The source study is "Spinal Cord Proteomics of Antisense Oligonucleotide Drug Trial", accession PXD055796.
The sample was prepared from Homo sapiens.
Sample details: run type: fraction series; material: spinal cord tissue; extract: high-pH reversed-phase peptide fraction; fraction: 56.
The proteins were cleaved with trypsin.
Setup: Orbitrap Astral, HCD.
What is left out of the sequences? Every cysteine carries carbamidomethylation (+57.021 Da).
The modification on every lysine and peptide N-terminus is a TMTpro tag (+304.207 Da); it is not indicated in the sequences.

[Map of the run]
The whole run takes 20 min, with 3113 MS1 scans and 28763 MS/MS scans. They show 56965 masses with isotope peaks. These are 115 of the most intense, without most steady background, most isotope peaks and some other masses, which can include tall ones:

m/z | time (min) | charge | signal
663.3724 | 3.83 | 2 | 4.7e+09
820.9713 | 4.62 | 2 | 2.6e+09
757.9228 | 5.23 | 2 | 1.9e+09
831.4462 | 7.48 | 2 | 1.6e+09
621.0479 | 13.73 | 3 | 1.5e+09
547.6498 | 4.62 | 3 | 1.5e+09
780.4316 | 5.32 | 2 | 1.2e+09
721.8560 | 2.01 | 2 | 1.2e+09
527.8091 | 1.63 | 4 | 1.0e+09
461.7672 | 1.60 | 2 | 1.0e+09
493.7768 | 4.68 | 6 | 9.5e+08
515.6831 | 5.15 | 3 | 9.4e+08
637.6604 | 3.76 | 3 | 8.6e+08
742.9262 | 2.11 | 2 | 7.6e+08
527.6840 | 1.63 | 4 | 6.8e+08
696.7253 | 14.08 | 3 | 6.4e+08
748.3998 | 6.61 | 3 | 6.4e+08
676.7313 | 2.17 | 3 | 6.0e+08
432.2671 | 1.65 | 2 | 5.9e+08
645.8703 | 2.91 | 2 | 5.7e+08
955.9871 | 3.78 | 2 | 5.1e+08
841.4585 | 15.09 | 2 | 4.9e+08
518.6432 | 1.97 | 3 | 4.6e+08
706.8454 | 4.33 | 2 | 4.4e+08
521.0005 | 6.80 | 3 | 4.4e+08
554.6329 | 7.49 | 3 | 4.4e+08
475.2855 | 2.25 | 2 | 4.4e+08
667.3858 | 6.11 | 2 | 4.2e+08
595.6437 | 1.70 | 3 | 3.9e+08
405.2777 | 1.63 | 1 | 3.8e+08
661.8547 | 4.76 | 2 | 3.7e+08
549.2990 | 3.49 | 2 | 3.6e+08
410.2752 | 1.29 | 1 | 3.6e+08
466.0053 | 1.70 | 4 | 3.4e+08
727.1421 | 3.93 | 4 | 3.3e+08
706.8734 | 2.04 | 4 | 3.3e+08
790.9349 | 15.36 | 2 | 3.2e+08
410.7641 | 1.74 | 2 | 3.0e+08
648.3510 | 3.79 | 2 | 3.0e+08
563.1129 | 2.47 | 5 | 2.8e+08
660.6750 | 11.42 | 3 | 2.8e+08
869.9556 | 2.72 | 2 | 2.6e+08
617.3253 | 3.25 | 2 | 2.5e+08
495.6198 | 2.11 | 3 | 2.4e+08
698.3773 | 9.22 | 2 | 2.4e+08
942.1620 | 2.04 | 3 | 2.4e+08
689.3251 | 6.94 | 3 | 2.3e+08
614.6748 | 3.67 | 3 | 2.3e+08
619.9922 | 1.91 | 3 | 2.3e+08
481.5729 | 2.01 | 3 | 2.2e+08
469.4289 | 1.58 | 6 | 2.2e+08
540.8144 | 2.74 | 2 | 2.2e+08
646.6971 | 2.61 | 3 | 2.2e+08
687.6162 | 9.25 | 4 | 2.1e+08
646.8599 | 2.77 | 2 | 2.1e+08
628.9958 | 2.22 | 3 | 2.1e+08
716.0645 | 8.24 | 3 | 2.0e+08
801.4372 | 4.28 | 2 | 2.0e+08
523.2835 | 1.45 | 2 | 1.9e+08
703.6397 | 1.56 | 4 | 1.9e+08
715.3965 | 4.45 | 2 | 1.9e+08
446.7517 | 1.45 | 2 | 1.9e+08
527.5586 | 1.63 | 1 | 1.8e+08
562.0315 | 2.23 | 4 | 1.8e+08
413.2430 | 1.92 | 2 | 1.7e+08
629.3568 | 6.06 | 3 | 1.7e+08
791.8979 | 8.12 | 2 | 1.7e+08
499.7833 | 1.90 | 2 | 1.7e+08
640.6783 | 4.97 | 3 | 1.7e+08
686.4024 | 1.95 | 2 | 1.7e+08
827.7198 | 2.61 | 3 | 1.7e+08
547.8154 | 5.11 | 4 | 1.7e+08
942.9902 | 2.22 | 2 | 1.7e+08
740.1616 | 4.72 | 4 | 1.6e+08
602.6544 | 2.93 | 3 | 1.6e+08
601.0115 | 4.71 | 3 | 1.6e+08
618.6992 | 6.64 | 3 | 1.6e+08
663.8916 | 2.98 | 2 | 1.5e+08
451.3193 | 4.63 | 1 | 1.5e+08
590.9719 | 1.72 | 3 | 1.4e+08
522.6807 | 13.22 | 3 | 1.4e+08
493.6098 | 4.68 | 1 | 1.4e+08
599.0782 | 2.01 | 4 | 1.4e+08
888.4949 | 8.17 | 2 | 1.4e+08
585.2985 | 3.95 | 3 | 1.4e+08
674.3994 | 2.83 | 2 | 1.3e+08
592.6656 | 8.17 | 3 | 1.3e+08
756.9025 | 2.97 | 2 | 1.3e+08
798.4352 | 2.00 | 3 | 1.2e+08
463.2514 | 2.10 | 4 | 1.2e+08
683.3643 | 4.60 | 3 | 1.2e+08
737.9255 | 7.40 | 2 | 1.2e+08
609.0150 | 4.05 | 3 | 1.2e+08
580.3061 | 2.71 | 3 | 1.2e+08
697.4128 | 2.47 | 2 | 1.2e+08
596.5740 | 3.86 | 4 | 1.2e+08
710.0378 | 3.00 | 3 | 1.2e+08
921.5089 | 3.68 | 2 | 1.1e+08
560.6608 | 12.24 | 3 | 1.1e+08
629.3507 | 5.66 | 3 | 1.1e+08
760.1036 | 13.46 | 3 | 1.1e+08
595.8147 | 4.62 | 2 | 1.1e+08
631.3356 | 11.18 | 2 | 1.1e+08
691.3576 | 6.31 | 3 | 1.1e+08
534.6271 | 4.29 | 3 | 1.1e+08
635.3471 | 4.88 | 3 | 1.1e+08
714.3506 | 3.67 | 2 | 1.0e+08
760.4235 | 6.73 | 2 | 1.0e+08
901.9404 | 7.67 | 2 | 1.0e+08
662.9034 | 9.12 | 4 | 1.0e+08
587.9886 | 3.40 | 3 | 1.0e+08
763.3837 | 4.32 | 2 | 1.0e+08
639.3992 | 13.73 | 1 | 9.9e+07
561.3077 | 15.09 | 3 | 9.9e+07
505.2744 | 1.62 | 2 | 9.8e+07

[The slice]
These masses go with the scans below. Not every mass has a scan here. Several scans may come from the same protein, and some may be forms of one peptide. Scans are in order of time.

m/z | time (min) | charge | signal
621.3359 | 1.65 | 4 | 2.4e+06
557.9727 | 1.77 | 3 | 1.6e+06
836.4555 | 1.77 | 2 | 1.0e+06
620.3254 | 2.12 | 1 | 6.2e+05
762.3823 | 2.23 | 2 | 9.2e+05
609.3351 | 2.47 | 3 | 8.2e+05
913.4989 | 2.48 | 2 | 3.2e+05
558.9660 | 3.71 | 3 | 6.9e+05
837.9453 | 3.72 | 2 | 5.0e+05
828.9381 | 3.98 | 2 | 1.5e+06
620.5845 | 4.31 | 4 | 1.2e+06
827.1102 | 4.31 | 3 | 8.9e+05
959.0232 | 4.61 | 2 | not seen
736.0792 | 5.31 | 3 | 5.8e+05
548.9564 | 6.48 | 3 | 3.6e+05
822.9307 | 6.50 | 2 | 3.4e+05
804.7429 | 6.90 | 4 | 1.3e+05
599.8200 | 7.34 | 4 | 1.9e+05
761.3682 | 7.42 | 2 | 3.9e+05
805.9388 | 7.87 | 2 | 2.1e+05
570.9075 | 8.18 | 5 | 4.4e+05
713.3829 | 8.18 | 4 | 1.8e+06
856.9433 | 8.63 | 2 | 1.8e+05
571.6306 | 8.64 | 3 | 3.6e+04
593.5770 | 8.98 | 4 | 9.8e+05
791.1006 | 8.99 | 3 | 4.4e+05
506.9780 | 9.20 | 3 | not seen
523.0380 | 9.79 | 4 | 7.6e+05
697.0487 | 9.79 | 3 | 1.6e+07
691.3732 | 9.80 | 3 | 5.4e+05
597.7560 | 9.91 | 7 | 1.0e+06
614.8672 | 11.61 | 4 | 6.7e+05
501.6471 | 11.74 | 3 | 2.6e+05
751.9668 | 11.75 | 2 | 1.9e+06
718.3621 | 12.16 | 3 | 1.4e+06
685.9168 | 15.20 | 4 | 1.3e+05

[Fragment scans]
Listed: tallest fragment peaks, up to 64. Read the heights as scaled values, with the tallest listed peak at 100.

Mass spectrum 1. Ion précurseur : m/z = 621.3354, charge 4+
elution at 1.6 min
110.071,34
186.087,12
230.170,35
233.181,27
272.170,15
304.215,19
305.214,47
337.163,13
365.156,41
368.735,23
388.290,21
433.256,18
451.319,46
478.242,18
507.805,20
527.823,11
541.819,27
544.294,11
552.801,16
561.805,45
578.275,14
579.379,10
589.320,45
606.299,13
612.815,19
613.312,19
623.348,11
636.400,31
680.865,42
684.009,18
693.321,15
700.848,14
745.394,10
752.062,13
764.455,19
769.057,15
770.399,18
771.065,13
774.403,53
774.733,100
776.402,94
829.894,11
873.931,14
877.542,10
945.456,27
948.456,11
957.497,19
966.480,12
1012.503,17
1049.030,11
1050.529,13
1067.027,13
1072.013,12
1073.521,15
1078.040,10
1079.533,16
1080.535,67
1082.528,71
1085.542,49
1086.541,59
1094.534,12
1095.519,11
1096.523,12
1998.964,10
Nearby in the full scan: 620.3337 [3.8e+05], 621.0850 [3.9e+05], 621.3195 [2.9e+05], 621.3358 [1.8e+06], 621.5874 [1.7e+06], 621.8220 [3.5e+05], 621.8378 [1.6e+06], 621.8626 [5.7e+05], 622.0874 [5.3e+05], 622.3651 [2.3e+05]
Best hit: SKEEYDQEEERK (99%)
Source protein: Cilia- and flagella-associated protein 36 (CFAP36, Q96G28)
Peak annotations: 451.319 (y(1)), 304.215 (y(2)²⁺), 368.735 (y(3)²⁺), 433.256 (y(4)²⁺), 561.805 (y(6)²⁺), 700.848 (y(8)²⁺), 829.894 (y(10)²⁺), 541.819 (b(4)²⁺), 623.348 (b(5)²⁺), 680.865 (b(6)²⁺), 873.931 (b(9)²⁺), 552.801 (y(6)-H2O²⁺), 305.214 (whole tag)

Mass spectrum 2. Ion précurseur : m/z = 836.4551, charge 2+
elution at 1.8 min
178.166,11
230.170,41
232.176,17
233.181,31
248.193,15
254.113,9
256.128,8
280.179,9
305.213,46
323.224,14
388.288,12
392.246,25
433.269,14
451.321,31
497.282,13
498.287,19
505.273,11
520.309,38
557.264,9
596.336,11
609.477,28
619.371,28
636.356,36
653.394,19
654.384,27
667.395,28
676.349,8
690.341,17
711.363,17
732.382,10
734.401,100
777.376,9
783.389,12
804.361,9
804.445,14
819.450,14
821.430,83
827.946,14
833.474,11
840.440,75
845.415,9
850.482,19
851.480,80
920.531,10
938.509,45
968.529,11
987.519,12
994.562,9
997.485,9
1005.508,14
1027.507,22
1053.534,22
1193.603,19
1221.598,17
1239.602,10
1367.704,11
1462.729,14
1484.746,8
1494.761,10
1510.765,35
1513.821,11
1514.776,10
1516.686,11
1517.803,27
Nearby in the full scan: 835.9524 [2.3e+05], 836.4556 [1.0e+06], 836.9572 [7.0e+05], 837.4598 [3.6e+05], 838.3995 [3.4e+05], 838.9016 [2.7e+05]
Best hit: SQVDSPSSEK (99%)
Source protein: LIM and calponin homology domains-containing protein 1 (LIMCH1, Q9UPQ0)
Peak annotations: 451.321 (y(1)), 667.395 (y(3)), 851.480 (y(5)), 938.509 (y(6)), 1053.534 (y(7)), 392.246 (b(1)), 520.309 (b(2)), 619.371 (b(3)), 734.401 (b(4)), 821.430 (b(5)), 1005.508 (b(7)), 1221.598 (b(9)), 833.474 (y(5)-H2O), 987.519 (b(7)-H2O), 1193.603 (a(9)), 827.946 (precursor-NH3²⁺), 305.213 (whole tag)

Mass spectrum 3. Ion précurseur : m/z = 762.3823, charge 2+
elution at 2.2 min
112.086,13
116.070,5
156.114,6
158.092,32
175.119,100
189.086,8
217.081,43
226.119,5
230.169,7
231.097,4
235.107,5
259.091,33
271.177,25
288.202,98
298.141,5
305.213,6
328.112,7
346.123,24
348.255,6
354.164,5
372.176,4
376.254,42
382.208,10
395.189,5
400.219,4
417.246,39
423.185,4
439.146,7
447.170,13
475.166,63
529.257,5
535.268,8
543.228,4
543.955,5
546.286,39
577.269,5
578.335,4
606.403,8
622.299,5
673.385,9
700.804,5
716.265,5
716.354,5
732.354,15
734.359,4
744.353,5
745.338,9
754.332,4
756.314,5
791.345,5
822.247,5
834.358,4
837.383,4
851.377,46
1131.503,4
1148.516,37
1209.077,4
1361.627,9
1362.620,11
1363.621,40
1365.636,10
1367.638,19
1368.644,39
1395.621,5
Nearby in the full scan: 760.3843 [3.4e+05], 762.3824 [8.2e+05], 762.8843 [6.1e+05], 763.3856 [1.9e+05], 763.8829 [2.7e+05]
Best hit: APAEPQGCSFR (90%)
Source protein: Centrosomal protein of 170 kDa protein B (CEP170B, Q9Y4F5)
Peak annotations: 175.119 (y(1)), 754.332 (y(6)), 851.377 (y(7)), 1148.516 (y(10)), 376.254 (b(1)), 673.385 (b(4)), 158.092 (y(1)-NH3), 834.358 (y(7)-NH3), 1131.503 (y(10)-NH3), 348.255 (a(1)), 298.141 (int(PAE)), 112.086 (Imm-R-NH3), 305.213 (whole tag)

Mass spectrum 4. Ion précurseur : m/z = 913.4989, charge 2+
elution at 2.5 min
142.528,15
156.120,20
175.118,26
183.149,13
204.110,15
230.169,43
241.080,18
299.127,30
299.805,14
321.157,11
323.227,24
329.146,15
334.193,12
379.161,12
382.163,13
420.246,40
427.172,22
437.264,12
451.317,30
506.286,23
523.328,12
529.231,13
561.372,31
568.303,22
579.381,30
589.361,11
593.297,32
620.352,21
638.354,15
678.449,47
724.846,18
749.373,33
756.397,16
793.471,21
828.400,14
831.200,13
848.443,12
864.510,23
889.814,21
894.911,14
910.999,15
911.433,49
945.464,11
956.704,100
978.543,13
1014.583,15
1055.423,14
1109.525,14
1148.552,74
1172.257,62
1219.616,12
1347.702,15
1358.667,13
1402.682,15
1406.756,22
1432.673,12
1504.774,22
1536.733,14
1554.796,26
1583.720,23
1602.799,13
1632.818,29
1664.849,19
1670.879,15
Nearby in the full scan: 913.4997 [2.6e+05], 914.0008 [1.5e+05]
Best hit: DNTNVNADVQK (99%)
Source protein: E3 ubiquitin-protein ligase MIB1 (MIB1, Q86YT6)
Peak annotations: 451.317 (y(1)), 579.381 (y(2)), 678.449 (y(3)), 793.471 (y(4)), 864.510 (y(5)), 978.543 (y(6)), 1406.756 (y(10)), 420.246 (b(1)), 749.373 (b(4)), 848.443 (b(5)), 1148.552 (b(8)), 561.372 (y(2)-H2O), 638.354 (y(9)-NH3²⁺), 945.464 (b(6)-NH3), 1358.667 (b(10)-NH3), 506.286 (a(2))

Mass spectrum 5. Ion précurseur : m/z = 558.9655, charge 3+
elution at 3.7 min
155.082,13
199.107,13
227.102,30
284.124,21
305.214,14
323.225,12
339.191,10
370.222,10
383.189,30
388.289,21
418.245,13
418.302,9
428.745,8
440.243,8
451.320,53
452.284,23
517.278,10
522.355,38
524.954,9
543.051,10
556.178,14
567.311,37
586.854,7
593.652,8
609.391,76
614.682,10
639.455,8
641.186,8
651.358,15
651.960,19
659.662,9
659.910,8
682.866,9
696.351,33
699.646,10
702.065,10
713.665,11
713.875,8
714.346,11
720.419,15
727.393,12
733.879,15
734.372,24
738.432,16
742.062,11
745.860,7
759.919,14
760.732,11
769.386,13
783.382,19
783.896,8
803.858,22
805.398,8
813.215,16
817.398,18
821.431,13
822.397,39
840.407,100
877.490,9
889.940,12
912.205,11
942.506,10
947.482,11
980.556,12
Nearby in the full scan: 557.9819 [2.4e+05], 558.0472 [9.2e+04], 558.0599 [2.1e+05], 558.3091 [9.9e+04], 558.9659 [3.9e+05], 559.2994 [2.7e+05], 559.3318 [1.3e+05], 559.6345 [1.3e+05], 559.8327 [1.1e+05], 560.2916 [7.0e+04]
Best hit: FDESGPESAK (99%)
Source protein: Myotubularin-related protein 10 (MTMR10, Q9NXD2)
Peak annotations: 451.320 (y(1)), 522.355 (y(2)), 609.391 (y(3)), 738.432 (y(4)), 418.245 (y(5)²⁺), 452.284 (b(1)), 567.311 (b(2)), 696.351 (b(3)), 783.382 (b(4)), 840.407 (b(5)), 720.419 (y(4)-H2O), 822.397 (b(5)-H2O), 155.082 (int(GP)), 199.107 (int(PE-CO)), 227.102 (int(PE)), 284.124 (int(GPE)), 305.214 (whole tag)

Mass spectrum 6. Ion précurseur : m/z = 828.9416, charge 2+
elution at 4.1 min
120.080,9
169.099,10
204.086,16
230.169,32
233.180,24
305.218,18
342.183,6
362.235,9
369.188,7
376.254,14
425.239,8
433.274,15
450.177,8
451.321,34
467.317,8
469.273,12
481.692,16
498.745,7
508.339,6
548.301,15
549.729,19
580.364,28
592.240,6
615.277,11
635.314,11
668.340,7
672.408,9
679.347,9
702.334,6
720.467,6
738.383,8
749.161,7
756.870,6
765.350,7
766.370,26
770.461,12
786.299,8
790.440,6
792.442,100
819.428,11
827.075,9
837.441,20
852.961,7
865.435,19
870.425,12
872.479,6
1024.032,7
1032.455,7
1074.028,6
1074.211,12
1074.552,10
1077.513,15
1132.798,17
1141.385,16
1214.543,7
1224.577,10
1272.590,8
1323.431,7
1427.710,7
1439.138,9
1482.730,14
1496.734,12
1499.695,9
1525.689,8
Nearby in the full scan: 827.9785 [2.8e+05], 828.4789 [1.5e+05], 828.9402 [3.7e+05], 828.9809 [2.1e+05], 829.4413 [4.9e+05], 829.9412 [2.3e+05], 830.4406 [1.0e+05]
Best hit: GADMSVPDEK (99%)
Source protein: Rabankyrin-5 (ANKFY1, Q9P2R3)
Peak annotations: 451.321 (y(1)), 580.364 (y(2)), 792.442 (y(4)), 362.235 (b(1)), 433.274 (b(2)), 548.301 (b(3)), 679.347 (b(4)), 766.370 (b(5)), 865.435 (b(6)), 1077.513 (b(8)), 738.383 (a(5)), 837.441 (a(6))

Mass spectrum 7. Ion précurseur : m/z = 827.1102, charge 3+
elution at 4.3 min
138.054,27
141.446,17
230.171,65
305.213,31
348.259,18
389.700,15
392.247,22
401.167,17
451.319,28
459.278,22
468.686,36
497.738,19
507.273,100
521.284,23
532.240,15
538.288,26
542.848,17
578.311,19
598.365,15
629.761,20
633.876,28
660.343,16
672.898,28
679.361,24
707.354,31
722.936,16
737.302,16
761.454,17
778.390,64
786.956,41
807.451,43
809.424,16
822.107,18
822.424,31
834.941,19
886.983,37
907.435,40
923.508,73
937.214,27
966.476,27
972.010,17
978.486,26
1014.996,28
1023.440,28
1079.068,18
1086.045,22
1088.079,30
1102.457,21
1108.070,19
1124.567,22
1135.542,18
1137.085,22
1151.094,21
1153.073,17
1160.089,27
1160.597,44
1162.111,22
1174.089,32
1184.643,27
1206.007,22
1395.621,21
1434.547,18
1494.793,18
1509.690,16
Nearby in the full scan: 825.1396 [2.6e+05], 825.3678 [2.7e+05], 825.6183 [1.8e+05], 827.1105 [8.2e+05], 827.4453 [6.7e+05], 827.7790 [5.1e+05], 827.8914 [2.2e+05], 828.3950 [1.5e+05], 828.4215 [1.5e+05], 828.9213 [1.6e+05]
Best hit: SDAEAEIDMENSKK (99%)
Source protein: Talin-2 (TLN2, Q9Y4G6)
Peak annotations: 451.319 (y(1)), 542.848 (y(4)²⁺), 672.898 (y(6)²⁺), 786.956 (y(8)²⁺), 886.983 (y(10)²⁺), 392.247 (b(1)), 507.273 (b(2)), 578.311 (b(3)), 707.354 (b(4)), 778.390 (b(5)), 907.435 (b(6)), 1135.542 (b(8)), 1395.621 (b(10)), 1509.690 (b(11)), 1014.996 (b(13)²⁺), 598.365 (y(5)-H2O²⁺), 679.361 (a(4)), 401.167 (int(AEAE)), 305.213 (whole tag)

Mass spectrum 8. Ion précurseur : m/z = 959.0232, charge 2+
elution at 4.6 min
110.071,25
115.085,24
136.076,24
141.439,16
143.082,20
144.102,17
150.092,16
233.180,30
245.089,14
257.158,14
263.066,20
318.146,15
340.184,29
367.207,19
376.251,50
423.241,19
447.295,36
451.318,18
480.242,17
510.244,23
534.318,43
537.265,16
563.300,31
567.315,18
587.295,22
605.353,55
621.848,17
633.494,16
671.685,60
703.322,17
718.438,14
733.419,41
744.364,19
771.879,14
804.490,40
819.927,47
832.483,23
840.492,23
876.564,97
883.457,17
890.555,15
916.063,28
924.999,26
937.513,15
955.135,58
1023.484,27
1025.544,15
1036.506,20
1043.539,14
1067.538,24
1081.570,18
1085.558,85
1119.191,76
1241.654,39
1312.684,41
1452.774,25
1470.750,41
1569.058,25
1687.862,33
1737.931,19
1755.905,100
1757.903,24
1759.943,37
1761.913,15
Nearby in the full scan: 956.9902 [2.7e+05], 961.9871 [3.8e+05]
Best hit: AASAAGVPLEASGEQVR (90%)
Source protein: Centrosomal protein of 170 kDa protein B (CEP170B, Q9Y4F5)
Peak annotations: 1085.558 (y(10)), 1241.654 (y(12)), 1312.684 (y(13)), 1470.750 (y(15)), 376.251 (b(1)), 447.295 (b(2)), 534.318 (b(3)), 605.353 (b(4)), 733.419 (b(6)), 832.483 (b(7)), 257.158 (y(2)-NH3), 1067.538 (y(10)-H2O), 804.490 (a(7)), 340.184 (int(PLE))

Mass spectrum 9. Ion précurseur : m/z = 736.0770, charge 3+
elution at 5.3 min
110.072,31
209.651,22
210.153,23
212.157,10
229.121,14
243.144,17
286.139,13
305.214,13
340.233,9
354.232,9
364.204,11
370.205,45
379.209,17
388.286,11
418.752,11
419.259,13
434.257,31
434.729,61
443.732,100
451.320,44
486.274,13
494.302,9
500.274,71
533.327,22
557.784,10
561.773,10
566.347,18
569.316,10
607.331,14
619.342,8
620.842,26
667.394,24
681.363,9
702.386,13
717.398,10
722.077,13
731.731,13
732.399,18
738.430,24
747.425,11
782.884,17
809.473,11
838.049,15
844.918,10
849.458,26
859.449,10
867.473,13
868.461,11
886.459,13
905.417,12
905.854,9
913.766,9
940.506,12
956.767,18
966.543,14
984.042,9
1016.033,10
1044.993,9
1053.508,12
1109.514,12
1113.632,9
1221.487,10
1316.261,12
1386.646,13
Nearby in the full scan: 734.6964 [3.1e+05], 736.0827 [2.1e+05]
Best hit: EVHSEIIQVEATDK (99%)
Source protein: Protocadherin Fat 1 (FAT1, Q14517)
Peak annotations: 451.320 (y(1)), 566.347 (y(2)), 667.394 (y(3)), 738.430 (y(4)), 867.473 (y(5)), 966.543 (y(6)), 434.257 (b(1)), 533.327 (b(2)), 379.209 (b(4)²⁺), 886.459 (b(5)), 443.732 (b(5)²⁺), 500.274 (b(6)²⁺), 620.842 (b(8)²⁺), 849.458 (y(5)-H2O), 370.205 (b(4)-H2O²⁺), 434.729 (b(5)-H2O²⁺), 110.072 (Imm-H), 305.214 (whole tag)

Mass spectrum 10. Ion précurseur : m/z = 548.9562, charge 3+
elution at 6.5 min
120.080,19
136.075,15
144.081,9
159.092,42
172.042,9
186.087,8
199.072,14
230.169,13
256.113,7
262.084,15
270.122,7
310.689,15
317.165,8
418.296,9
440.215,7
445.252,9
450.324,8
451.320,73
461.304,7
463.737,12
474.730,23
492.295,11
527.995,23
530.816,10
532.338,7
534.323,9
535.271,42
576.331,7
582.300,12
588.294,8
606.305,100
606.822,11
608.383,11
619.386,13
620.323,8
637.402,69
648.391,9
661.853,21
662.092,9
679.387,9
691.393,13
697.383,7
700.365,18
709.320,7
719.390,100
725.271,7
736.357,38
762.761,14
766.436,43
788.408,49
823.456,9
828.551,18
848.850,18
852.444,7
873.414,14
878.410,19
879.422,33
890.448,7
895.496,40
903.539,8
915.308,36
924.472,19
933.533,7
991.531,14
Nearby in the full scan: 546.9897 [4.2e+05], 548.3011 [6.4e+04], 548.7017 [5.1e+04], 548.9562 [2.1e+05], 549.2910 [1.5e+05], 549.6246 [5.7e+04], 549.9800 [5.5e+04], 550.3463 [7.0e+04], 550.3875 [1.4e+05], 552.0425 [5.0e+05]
Best hit: DDAICEWK (99%)
Source protein: Nucleoside diphosphate kinase homolog 7 (NME7, Q9Y5B8)
Peak annotations: 451.320 (y(1)), 637.402 (y(2)), 766.436 (y(3)), 463.737 (y(4)²⁺), 535.271 (b(2)), 606.305 (b(3)), 719.390 (b(4)), 879.422 (b(5)), 619.386 (y(2)-H2O), 310.689 (y(2)-NH3²⁺), 588.294 (b(3)-H2O), 691.393 (a(4)), 159.092 (Imm-W)

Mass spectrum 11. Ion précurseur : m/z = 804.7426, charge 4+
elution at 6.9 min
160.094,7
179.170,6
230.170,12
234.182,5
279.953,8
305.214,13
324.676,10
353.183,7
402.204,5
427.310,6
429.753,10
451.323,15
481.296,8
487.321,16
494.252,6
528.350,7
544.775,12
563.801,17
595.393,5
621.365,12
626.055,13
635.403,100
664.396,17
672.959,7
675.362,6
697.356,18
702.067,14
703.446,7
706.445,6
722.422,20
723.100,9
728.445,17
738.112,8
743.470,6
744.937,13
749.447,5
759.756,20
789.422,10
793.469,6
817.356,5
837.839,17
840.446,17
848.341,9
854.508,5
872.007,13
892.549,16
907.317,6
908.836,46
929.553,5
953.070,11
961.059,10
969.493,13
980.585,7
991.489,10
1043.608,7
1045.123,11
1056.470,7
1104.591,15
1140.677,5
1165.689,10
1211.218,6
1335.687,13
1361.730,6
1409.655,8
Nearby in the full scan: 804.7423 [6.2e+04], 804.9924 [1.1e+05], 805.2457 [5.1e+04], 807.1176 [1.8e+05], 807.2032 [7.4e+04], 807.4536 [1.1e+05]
Best hit: TKYPTQSGKPPLLVSAPSK (90%)
Source protein: ATP-dependent RNA helicase DDX24 (DDX24, Q9GZR7)
Peak annotations: 451.323 (y(1)), 635.403 (y(3)), 706.445 (y(4)), 793.469 (y(5)), 892.549 (y(6)), 664.396 (b(6)²⁺), 305.214 (whole tag)

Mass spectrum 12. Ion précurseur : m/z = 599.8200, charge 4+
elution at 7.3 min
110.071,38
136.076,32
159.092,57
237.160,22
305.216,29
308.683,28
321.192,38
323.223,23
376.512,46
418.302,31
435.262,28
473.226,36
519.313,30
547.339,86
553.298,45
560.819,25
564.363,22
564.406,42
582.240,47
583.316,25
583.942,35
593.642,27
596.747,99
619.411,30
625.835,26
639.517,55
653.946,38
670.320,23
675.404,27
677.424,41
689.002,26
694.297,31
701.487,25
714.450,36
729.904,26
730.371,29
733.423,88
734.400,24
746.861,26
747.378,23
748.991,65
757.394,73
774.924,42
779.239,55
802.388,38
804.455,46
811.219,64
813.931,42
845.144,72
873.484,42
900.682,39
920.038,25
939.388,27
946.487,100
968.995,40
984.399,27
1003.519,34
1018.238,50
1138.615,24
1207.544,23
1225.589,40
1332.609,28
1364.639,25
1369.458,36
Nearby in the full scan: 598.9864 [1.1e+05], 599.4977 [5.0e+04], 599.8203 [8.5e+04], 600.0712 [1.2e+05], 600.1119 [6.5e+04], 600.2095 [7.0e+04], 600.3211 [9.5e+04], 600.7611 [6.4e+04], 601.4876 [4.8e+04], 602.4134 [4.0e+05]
Best hit: LEWAVDEEDTARPEK (99%)
Source protein: PH and SEC7 domain-containing protein 4 (PSD4, Q8NDX1)
Peak annotations: 677.424 (y(3)), 560.819 (y(7)²⁺), 747.378 (y(10)²⁺), 418.302 (b(1)), 547.339 (b(2)), 733.423 (b(3)), 804.455 (b(4)), 159.092 (Imm-W), 305.216 (whole tag)

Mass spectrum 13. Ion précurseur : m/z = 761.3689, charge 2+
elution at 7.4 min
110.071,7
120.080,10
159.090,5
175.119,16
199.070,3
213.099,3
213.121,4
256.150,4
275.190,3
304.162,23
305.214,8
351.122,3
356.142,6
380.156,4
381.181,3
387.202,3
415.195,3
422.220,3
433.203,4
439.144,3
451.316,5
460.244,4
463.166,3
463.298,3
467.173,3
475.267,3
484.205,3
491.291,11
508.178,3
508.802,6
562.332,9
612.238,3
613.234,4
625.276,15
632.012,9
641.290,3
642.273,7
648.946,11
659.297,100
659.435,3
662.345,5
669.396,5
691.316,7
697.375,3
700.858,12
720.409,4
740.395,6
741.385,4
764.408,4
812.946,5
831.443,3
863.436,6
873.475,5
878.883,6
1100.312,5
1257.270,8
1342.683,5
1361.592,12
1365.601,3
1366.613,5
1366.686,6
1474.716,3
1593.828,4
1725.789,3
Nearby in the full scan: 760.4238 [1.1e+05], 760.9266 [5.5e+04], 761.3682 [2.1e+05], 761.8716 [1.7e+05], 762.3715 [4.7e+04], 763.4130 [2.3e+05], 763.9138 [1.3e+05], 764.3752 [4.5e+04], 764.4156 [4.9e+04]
Best hit: WAWDPEEER (99%)
Source protein: LIM and calponin homology domains-containing protein 1 (LIMCH1, Q9UPQ0)
Peak annotations: 175.119 (y(1)), 304.162 (y(2)), 433.203 (y(3)), 659.297 (y(5)), 491.291 (b(1)), 562.332 (b(2)), 863.436 (b(4)), 415.195 (y(3)-H2O), 641.290 (y(5)-H2O), 642.273 (y(5)-NH3), 463.298 (a(1)), 720.409 (a(3)), 356.142 (int(PEE)), 159.090 (Imm-W), 305.214 (whole tag)

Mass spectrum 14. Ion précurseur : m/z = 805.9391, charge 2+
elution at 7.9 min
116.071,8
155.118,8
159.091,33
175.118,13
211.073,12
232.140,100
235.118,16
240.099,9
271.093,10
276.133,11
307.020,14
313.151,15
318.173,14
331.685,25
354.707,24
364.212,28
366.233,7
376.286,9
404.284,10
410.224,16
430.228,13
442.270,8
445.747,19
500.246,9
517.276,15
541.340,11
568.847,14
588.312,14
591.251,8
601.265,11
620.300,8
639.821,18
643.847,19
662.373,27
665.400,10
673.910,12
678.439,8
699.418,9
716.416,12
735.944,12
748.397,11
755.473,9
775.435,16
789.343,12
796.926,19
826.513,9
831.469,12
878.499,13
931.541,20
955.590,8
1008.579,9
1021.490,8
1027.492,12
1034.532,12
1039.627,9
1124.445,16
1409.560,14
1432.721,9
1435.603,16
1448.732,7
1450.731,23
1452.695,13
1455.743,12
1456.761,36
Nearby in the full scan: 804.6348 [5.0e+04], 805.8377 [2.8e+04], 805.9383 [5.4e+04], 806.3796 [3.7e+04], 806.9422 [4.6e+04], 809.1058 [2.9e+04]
Best hit: EVEAVVYLGDGR (90%)
Source protein: 2-(3-amino-3-carboxypropyl)histidine synthase subunit 1 (DPH1, Q9BZG8)
Peak annotations: 175.118 (y(1)), 232.140 (y(2)), 517.276 (y(5)), 662.373 (b(3)), 931.541 (b(6)), 500.246 (y(5)-NH3), 796.926 (precursor-H2O²⁺)

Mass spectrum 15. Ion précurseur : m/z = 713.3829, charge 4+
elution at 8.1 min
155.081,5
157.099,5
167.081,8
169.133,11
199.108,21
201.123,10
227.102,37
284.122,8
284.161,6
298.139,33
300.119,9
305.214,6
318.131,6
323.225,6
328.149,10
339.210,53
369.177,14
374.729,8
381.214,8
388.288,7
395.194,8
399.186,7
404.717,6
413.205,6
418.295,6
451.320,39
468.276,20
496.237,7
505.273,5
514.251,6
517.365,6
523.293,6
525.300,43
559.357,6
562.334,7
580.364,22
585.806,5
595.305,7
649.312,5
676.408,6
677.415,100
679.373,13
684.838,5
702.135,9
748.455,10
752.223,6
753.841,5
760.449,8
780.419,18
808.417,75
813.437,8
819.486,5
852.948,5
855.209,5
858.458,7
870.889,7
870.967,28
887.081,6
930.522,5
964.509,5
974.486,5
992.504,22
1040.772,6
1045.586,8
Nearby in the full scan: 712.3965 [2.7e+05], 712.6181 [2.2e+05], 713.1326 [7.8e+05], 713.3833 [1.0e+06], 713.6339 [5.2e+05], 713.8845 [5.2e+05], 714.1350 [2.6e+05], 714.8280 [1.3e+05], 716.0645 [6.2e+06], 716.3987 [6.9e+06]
Best hit: YGPGEPSPVSETVVTPEAAPEK with an M+1 precursor (99%)
Source protein: Neural cell adhesion molecule L1 (L1CAM, P32004)
Peak annotations: 451.320 (y(1)), 580.364 (y(2)), 677.415 (y(3)), 339.210 (y(3)²⁺), 748.455 (y(4)), 374.729 (y(4)²⁺), 819.486 (y(5)), 1045.586 (y(7)), 523.293 (y(7)²⁺), 468.276 (b(1)), 525.300 (b(2)), 679.373 (b(4)), 808.417 (b(5)), 992.504 (b(7)), 930.522 (y(6)-H2O), 964.509 (y(16)-NH3²⁺), 974.486 (b(7)-H2O), 780.419 (a(5)), 155.081 (int(GP)), 199.108 (int(TP)), 201.123 (int(TV)), 227.102 (int(EP)), 284.122 (int(PGE)), 284.161 (int(SPV)), 298.139 (int(PEA)), 300.119 (int(SET-H2O)), 318.131 (int(SET)), 328.149 (int(TPE)), 369.177 (int(PEAA)), 381.214 (int(PSPV)), 399.186 (int(TPEA)), 413.205 (int(PVSE)), 514.251 (int(PVSET)), 305.214 (whole tag)

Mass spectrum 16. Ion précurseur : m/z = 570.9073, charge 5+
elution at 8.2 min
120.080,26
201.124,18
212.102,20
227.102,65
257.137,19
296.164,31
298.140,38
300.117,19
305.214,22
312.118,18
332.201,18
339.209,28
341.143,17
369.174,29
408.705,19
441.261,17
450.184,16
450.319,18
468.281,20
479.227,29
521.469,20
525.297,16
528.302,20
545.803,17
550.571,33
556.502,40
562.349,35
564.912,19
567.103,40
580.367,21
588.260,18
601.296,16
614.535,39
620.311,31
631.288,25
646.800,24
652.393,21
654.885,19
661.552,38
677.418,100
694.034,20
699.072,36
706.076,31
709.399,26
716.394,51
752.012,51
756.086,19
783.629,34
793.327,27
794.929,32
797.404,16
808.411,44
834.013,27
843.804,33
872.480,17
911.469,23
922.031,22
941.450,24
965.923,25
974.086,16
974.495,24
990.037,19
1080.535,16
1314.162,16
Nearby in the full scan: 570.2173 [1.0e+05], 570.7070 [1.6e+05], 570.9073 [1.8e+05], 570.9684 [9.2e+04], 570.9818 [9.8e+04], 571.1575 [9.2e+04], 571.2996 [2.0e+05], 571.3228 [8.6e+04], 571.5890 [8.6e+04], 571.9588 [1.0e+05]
Best hit: YGPGEPSPVSETVVTPEAAPEK with an M+1 precursor (50%); alternatively something unlisted (50%)
Source protein: Neural cell adhesion molecule L1 (L1CAM, P32004), if the peptide is right
Peak annotations: 580.367 (y(2)), 677.418 (y(3)), 339.209 (y(3)²⁺), 468.281 (b(1)), 525.297 (b(2)), 808.411 (b(5)), 562.349 (y(2)-H2O), 872.480 (y(14)-NH3²⁺), 974.495 (b(7)-H2O), 567.103 (precursor-H2O⁵⁺), 305.214 (whole tag)

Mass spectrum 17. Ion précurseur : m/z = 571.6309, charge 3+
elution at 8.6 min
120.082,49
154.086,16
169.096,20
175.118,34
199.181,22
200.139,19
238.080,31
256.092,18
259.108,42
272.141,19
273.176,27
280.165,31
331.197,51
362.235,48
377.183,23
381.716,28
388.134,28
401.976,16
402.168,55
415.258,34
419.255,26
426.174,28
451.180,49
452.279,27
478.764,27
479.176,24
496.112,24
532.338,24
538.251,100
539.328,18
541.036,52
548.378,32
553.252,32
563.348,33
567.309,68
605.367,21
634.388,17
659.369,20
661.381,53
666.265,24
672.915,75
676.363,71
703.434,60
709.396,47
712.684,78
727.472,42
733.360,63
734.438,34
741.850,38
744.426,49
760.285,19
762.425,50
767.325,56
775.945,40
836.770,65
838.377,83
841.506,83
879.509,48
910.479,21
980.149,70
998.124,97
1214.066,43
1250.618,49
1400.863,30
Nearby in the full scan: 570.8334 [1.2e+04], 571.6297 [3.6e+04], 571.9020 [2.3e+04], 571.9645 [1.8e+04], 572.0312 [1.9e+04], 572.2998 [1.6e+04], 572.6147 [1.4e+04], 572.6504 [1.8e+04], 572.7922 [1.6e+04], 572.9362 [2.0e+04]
Best hit: GGIETIANEFSDR (99%)
Source protein: Heat shock protein 105 kDa (HSPH1, Q92598)
Peak annotations: 175.118 (y(1)), 377.183 (y(3)), 767.325 (y(6)), 838.377 (y(7)), 362.235 (b(1)), 419.255 (b(2)), 532.338 (b(3)), 661.381 (b(4)), 762.425 (b(5)), 744.426 (b(5)-H2O), 734.438 (a(5)), 120.082 (Imm-F)

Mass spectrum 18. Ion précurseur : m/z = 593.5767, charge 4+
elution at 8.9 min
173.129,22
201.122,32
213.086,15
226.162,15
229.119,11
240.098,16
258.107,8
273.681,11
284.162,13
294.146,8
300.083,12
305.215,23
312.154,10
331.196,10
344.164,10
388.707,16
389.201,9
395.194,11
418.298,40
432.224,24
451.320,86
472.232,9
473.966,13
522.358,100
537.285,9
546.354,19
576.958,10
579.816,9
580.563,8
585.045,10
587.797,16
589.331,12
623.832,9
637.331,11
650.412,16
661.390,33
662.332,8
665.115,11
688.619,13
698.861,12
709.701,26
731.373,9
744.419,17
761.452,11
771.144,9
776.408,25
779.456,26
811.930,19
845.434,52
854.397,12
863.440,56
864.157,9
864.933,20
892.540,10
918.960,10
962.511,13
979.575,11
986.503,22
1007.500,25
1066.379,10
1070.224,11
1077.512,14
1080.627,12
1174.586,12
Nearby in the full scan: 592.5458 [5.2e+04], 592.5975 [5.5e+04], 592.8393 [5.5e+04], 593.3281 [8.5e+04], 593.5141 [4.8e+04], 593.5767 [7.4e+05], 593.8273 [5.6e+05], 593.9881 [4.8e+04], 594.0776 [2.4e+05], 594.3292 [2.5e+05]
Best hit: LQDDSVETVTSIEQAK (99%)
Source protein: Protein farnesyltransferase subunit beta (FNTB, P49356)
Peak annotations: 451.320 (y(1)), 226.162 (y(1)²⁺), 522.358 (y(2)), 650.412 (y(3)), 779.456 (y(4)), 892.540 (y(5)), 979.575 (y(6)), 1080.627 (y(7)), 418.298 (b(1)), 546.354 (b(2)), 661.390 (b(3)), 776.408 (b(4)), 863.440 (b(5)), 962.511 (b(6)), 761.452 (y(4)-H2O), 845.434 (b(5)-H2O), 1174.586 (b(8)-H2O), 173.129 (int(TV-CO)), 201.122 (int(TV)), 229.119 (int(VE)), 240.098 (int(EQ-H2O)), 258.107 (int(EQ)), 389.201 (int(TVTS)), 305.215 (whole tag)

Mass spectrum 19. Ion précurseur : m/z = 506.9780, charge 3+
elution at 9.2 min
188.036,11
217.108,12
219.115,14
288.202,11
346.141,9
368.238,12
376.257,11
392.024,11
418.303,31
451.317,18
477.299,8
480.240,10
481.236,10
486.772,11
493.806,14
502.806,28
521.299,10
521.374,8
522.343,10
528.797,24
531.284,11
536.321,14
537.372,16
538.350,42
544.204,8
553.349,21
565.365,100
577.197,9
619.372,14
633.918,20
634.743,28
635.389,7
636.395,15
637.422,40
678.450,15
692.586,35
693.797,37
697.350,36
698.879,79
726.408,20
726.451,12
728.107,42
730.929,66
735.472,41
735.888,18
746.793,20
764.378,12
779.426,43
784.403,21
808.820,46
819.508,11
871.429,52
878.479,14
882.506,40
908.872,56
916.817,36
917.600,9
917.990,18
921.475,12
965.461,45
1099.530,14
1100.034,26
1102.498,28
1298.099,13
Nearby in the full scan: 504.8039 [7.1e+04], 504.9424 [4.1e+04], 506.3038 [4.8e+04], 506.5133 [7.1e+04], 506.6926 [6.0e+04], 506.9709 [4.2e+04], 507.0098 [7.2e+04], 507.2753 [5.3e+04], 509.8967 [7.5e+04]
Best hit: LFIGM(+15.99)VSK (99%)
Source protein: CUGBP Elav-like family member 2 (CELF2, O95319)
Peak annotations: 451.317 (y(1)), 538.350 (y(2)), 637.422 (y(3)), 418.303 (b(1)), 565.365 (b(2)), 678.450 (b(3)), 735.472 (b(4)), 882.506 (b(5)), 537.372 (a(2))

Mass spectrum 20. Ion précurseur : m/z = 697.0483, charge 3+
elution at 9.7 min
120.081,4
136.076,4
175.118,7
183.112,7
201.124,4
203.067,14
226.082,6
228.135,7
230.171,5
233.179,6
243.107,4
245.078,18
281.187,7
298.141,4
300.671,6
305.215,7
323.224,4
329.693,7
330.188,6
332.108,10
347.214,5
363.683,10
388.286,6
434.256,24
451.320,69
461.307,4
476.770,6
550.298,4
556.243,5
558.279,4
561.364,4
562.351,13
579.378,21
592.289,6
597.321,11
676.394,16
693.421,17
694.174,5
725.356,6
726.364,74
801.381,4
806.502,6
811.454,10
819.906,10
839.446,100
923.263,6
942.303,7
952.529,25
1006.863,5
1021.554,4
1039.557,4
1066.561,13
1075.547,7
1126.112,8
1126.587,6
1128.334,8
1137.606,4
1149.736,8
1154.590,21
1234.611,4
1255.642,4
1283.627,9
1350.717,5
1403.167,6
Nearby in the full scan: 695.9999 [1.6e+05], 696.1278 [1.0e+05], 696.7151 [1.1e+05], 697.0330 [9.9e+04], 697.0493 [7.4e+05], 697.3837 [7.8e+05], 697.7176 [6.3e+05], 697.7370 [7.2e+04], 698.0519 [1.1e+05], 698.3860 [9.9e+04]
Best hit: EYELLSDELNQK (99%)
Source protein: Kinesin-1 heavy chain (KIF5B, P33176)
Peak annotations: 451.320 (y(1)), 579.378 (y(2)), 693.421 (y(3)), 347.214 (y(3)²⁺), 806.502 (y(4)), 1137.606 (y(7)), 434.256 (b(1)), 597.321 (b(2)), 726.364 (b(3)), 839.446 (b(4)), 952.529 (b(5)), 1039.557 (b(6)), 1154.590 (b(7)), 1283.627 (b(8)), 561.364 (y(2)-H2O), 562.351 (y(2)-NH3), 676.394 (y(3)-NH3), 1021.554 (b(6)-H2O), 811.454 (a(4)), 1126.587 (a(7)), 1255.642 (a(8)), 183.112 (int(LS-H2O)), 201.124 (int(LS)), 203.067 (int(SD)), 228.135 (int(LN)), 243.107 (int(NQ)), 245.078 (int(DE)), 332.108 (int(SDE)), 136.076 (Imm-Y), 305.215 (whole tag)

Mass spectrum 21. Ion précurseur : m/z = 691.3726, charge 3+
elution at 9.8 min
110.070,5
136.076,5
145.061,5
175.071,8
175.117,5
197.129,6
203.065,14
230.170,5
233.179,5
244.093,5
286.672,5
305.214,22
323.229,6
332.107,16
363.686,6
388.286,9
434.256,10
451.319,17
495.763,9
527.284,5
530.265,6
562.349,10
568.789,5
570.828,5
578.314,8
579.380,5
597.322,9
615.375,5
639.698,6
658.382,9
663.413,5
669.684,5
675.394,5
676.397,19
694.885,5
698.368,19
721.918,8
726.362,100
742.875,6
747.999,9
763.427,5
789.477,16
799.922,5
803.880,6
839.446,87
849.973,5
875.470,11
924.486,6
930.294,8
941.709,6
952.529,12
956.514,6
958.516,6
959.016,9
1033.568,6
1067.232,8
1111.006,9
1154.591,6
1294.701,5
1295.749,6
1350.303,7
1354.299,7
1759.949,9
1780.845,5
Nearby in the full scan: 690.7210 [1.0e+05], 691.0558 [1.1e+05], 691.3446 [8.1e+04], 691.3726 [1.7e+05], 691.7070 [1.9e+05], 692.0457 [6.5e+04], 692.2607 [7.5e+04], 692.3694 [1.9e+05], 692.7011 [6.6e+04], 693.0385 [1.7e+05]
Against scan 20, this peptide measures about 17.03 Da lighter. Shared peaks include scan 20's b(1), b(2), b(3), b(4), b(5), b(7), y(1) and y(2). Shifted by that mass: that scan's y(3) to 676.397, y(4) to 789.477.
Best hit: EYELLSDELN(-17.03)QK (70%); alternatively something unlisted (30%)
Source protein: Kinesin-1 heavy chain (KIF5B, P33176), if the peptide is right
Peak annotations: 451.319 (y(1)), 579.380 (y(2)), 676.397 (y(3)), 789.477 (y(4)), 434.256 (b(1)), 597.322 (b(2)), 726.362 (b(3)), 839.446 (b(4)), 952.529 (b(5)), 1154.591 (b(7)), 562.349 (y(2)-NH3), 658.382 (y(3)-H2O), 698.368 (a(3)), 175.071 (int(SD-CO)), 203.065 (int(SD)), 332.107 (int(SDE)), 136.076 (Imm-Y), 305.214 (whole tag)

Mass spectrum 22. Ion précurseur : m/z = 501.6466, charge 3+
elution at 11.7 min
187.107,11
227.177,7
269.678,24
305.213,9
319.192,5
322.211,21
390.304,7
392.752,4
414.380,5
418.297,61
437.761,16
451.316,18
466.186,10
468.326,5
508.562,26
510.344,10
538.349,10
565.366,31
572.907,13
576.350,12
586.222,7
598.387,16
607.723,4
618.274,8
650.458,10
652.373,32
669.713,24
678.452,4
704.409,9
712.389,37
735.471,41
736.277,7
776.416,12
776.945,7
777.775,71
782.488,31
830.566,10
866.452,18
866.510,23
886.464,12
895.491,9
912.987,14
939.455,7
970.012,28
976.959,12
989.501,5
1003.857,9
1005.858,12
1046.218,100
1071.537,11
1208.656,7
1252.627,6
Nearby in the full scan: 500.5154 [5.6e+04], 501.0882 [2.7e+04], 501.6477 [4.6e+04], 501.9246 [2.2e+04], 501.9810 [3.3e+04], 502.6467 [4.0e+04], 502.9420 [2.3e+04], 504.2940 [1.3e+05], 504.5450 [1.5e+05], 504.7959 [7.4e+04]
Against scan 19, this peptide measures about 15.99 Da lighter. Shared peaks include scan 19's b(1), b(2), b(3), b(4), y(1) and y(2). Moved by the same mass: that scan's b(5) to 866.510.
Best hit: LFIGMVSK (99%)
Source protein: CUGBP Elav-like family member 2 (CELF2, O95319)
Peak annotations: 451.316 (y(1)), 538.349 (y(2)), 269.678 (y(2)²⁺), 418.297 (b(1)), 565.366 (b(2)), 678.452 (b(3)), 735.471 (b(4)), 866.510 (b(5)), 390.304 (a(1)), 650.458 (a(3)), 305.213 (whole tag)

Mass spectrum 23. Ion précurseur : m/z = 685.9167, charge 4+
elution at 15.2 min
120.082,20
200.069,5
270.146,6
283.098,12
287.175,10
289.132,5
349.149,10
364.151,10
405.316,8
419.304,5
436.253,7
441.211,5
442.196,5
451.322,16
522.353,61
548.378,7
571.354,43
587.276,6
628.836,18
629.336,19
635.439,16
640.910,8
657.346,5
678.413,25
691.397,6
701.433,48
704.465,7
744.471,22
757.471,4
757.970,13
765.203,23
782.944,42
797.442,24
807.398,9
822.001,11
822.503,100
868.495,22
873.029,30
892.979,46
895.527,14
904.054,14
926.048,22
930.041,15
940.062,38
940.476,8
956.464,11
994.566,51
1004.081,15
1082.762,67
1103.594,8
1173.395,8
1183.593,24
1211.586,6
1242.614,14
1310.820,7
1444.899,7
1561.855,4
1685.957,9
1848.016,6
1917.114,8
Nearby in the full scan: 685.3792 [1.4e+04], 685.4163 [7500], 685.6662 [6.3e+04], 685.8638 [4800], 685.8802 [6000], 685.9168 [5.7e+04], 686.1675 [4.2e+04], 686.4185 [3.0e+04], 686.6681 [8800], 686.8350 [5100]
Best hit: LTALGRPQFLLQFSEVLAK with an M+1 precursor (90%)
Source protein: Proline dehydrogenase 1, mitochondrial (PRODH, O43272)
Peak annotations: 451.322 (y(1)), 522.353 (y(2)), 635.439 (y(3)), 571.354 (b(8)²⁺), 701.433 (b(10)²⁺), 757.970 (b(11)²⁺), 822.001 (b(12)²⁺), 895.527 (b(13)²⁺), 930.041 (b(14)-H2O²⁺), 994.566 (b(15)-H2O²⁺), 364.151 (int(FSE)), 120.082 (Imm-F), 822.503 (b(12)²⁺ M+1)

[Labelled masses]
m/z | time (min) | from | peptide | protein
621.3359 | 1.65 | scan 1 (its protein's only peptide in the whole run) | SKEEYDQEEERK | CFAP36 (rests on one peptide)
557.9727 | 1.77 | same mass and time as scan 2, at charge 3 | SQVDSPSSEK | LIMCH1
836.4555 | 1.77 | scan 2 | SQVDSPSSEK | LIMCH1
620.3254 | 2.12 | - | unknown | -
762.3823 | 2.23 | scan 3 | APAEPQGCSFR | CEP170B
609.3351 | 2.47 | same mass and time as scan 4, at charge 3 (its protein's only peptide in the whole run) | DNTNVNADVQK | MIB1 (rests on one peptide)
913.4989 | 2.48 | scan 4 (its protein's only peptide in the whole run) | DNTNVNADVQK | MIB1 (rests on one peptide)
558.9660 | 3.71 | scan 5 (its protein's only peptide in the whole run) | FDESGPESAK | MTMR10 (rests on one peptide)
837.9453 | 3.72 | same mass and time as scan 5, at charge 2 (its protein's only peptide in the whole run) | FDESGPESAK | MTMR10 (rests on one peptide)
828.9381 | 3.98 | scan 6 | GADMSVPDEK | ANKFY1
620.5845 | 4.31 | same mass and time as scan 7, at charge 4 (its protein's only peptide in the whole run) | SDAEAEIDMENSKK | TLN2 (rests on one peptide)
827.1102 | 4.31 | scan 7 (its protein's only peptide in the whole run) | SDAEAEIDMENSKK | TLN2 (rests on one peptide)
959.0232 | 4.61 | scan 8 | AASAAGVPLEASGEQVR | CEP170B
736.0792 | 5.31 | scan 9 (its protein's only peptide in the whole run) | EVHSEIIQVEATDK | FAT1 (rests on one peptide)
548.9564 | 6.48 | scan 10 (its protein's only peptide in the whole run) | DDAICEWK | NME7 (rests on one peptide)
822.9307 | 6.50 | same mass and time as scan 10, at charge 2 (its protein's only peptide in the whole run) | DDAICEWK | NME7 (rests on one peptide)
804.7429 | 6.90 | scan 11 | TKYPTQSGKPPLLVSAPSK | DDX24
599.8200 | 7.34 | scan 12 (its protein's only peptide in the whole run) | LEWAVDEEDTARPEK | PSD4 (rests on one peptide)
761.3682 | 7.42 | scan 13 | WAWDPEEER | LIMCH1
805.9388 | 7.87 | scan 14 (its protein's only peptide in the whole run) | EVEAVVYLGDGR | DPH1 (rests on one peptide)
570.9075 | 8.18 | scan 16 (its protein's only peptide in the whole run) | YGPGEPSPVSETVVTPEAAPEK with an M+1 precursor (uncertain) | L1CAM, if the peptide is right (rests on one peptide)
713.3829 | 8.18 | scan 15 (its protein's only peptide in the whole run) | YGPGEPSPVSETVVTPEAAPEK with an M+1 precursor | L1CAM (rests on one peptide)
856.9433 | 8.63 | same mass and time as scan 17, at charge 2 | GGIETIANEFSDR | HSPH1
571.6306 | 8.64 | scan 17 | GGIETIANEFSDR | HSPH1
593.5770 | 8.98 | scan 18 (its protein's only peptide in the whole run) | LQDDSVETVTSIEQAK | FNTB (rests on one peptide)
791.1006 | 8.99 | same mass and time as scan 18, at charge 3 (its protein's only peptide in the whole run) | LQDDSVETVTSIEQAK | FNTB (rests on one peptide)
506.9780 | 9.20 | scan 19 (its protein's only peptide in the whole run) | LFIGM(+15.99)VSK | CELF2 (rests on one peptide)
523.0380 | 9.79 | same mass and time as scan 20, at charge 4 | EYELLSDELNQK | KIF5B
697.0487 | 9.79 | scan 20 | EYELLSDELNQK | KIF5B
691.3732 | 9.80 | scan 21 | EYELLSDELN(-17.03)QK (uncertain) | KIF5B, if the peptide is right
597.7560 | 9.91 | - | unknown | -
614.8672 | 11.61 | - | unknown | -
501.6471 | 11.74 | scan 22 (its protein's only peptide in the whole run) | LFIGMVSK | CELF2 (rests on one peptide)
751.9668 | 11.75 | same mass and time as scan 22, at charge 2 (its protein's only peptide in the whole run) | LFIGMVSK | CELF2 (rests on one peptide)
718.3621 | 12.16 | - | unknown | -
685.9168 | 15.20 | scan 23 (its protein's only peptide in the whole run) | LTALGRPQFLLQFSEVLAK with an M+1 precursor | PRODH (rests on one peptide)

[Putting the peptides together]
- Scans 2 and 13: 2 peptides of LIM and calponin homology domains-containing protein 1 (LIMCH1, Q9UPQ0). These scans cover residues 746-755 and 766-774 of its 1083 residues.
- Scans 3 and 8: 2 peptides of Centrosomal protein of 170 kDa protein B (CEP170B, Q9Y4F5). These scans cover residues 210-220 and 369-385 of its 1589 residues.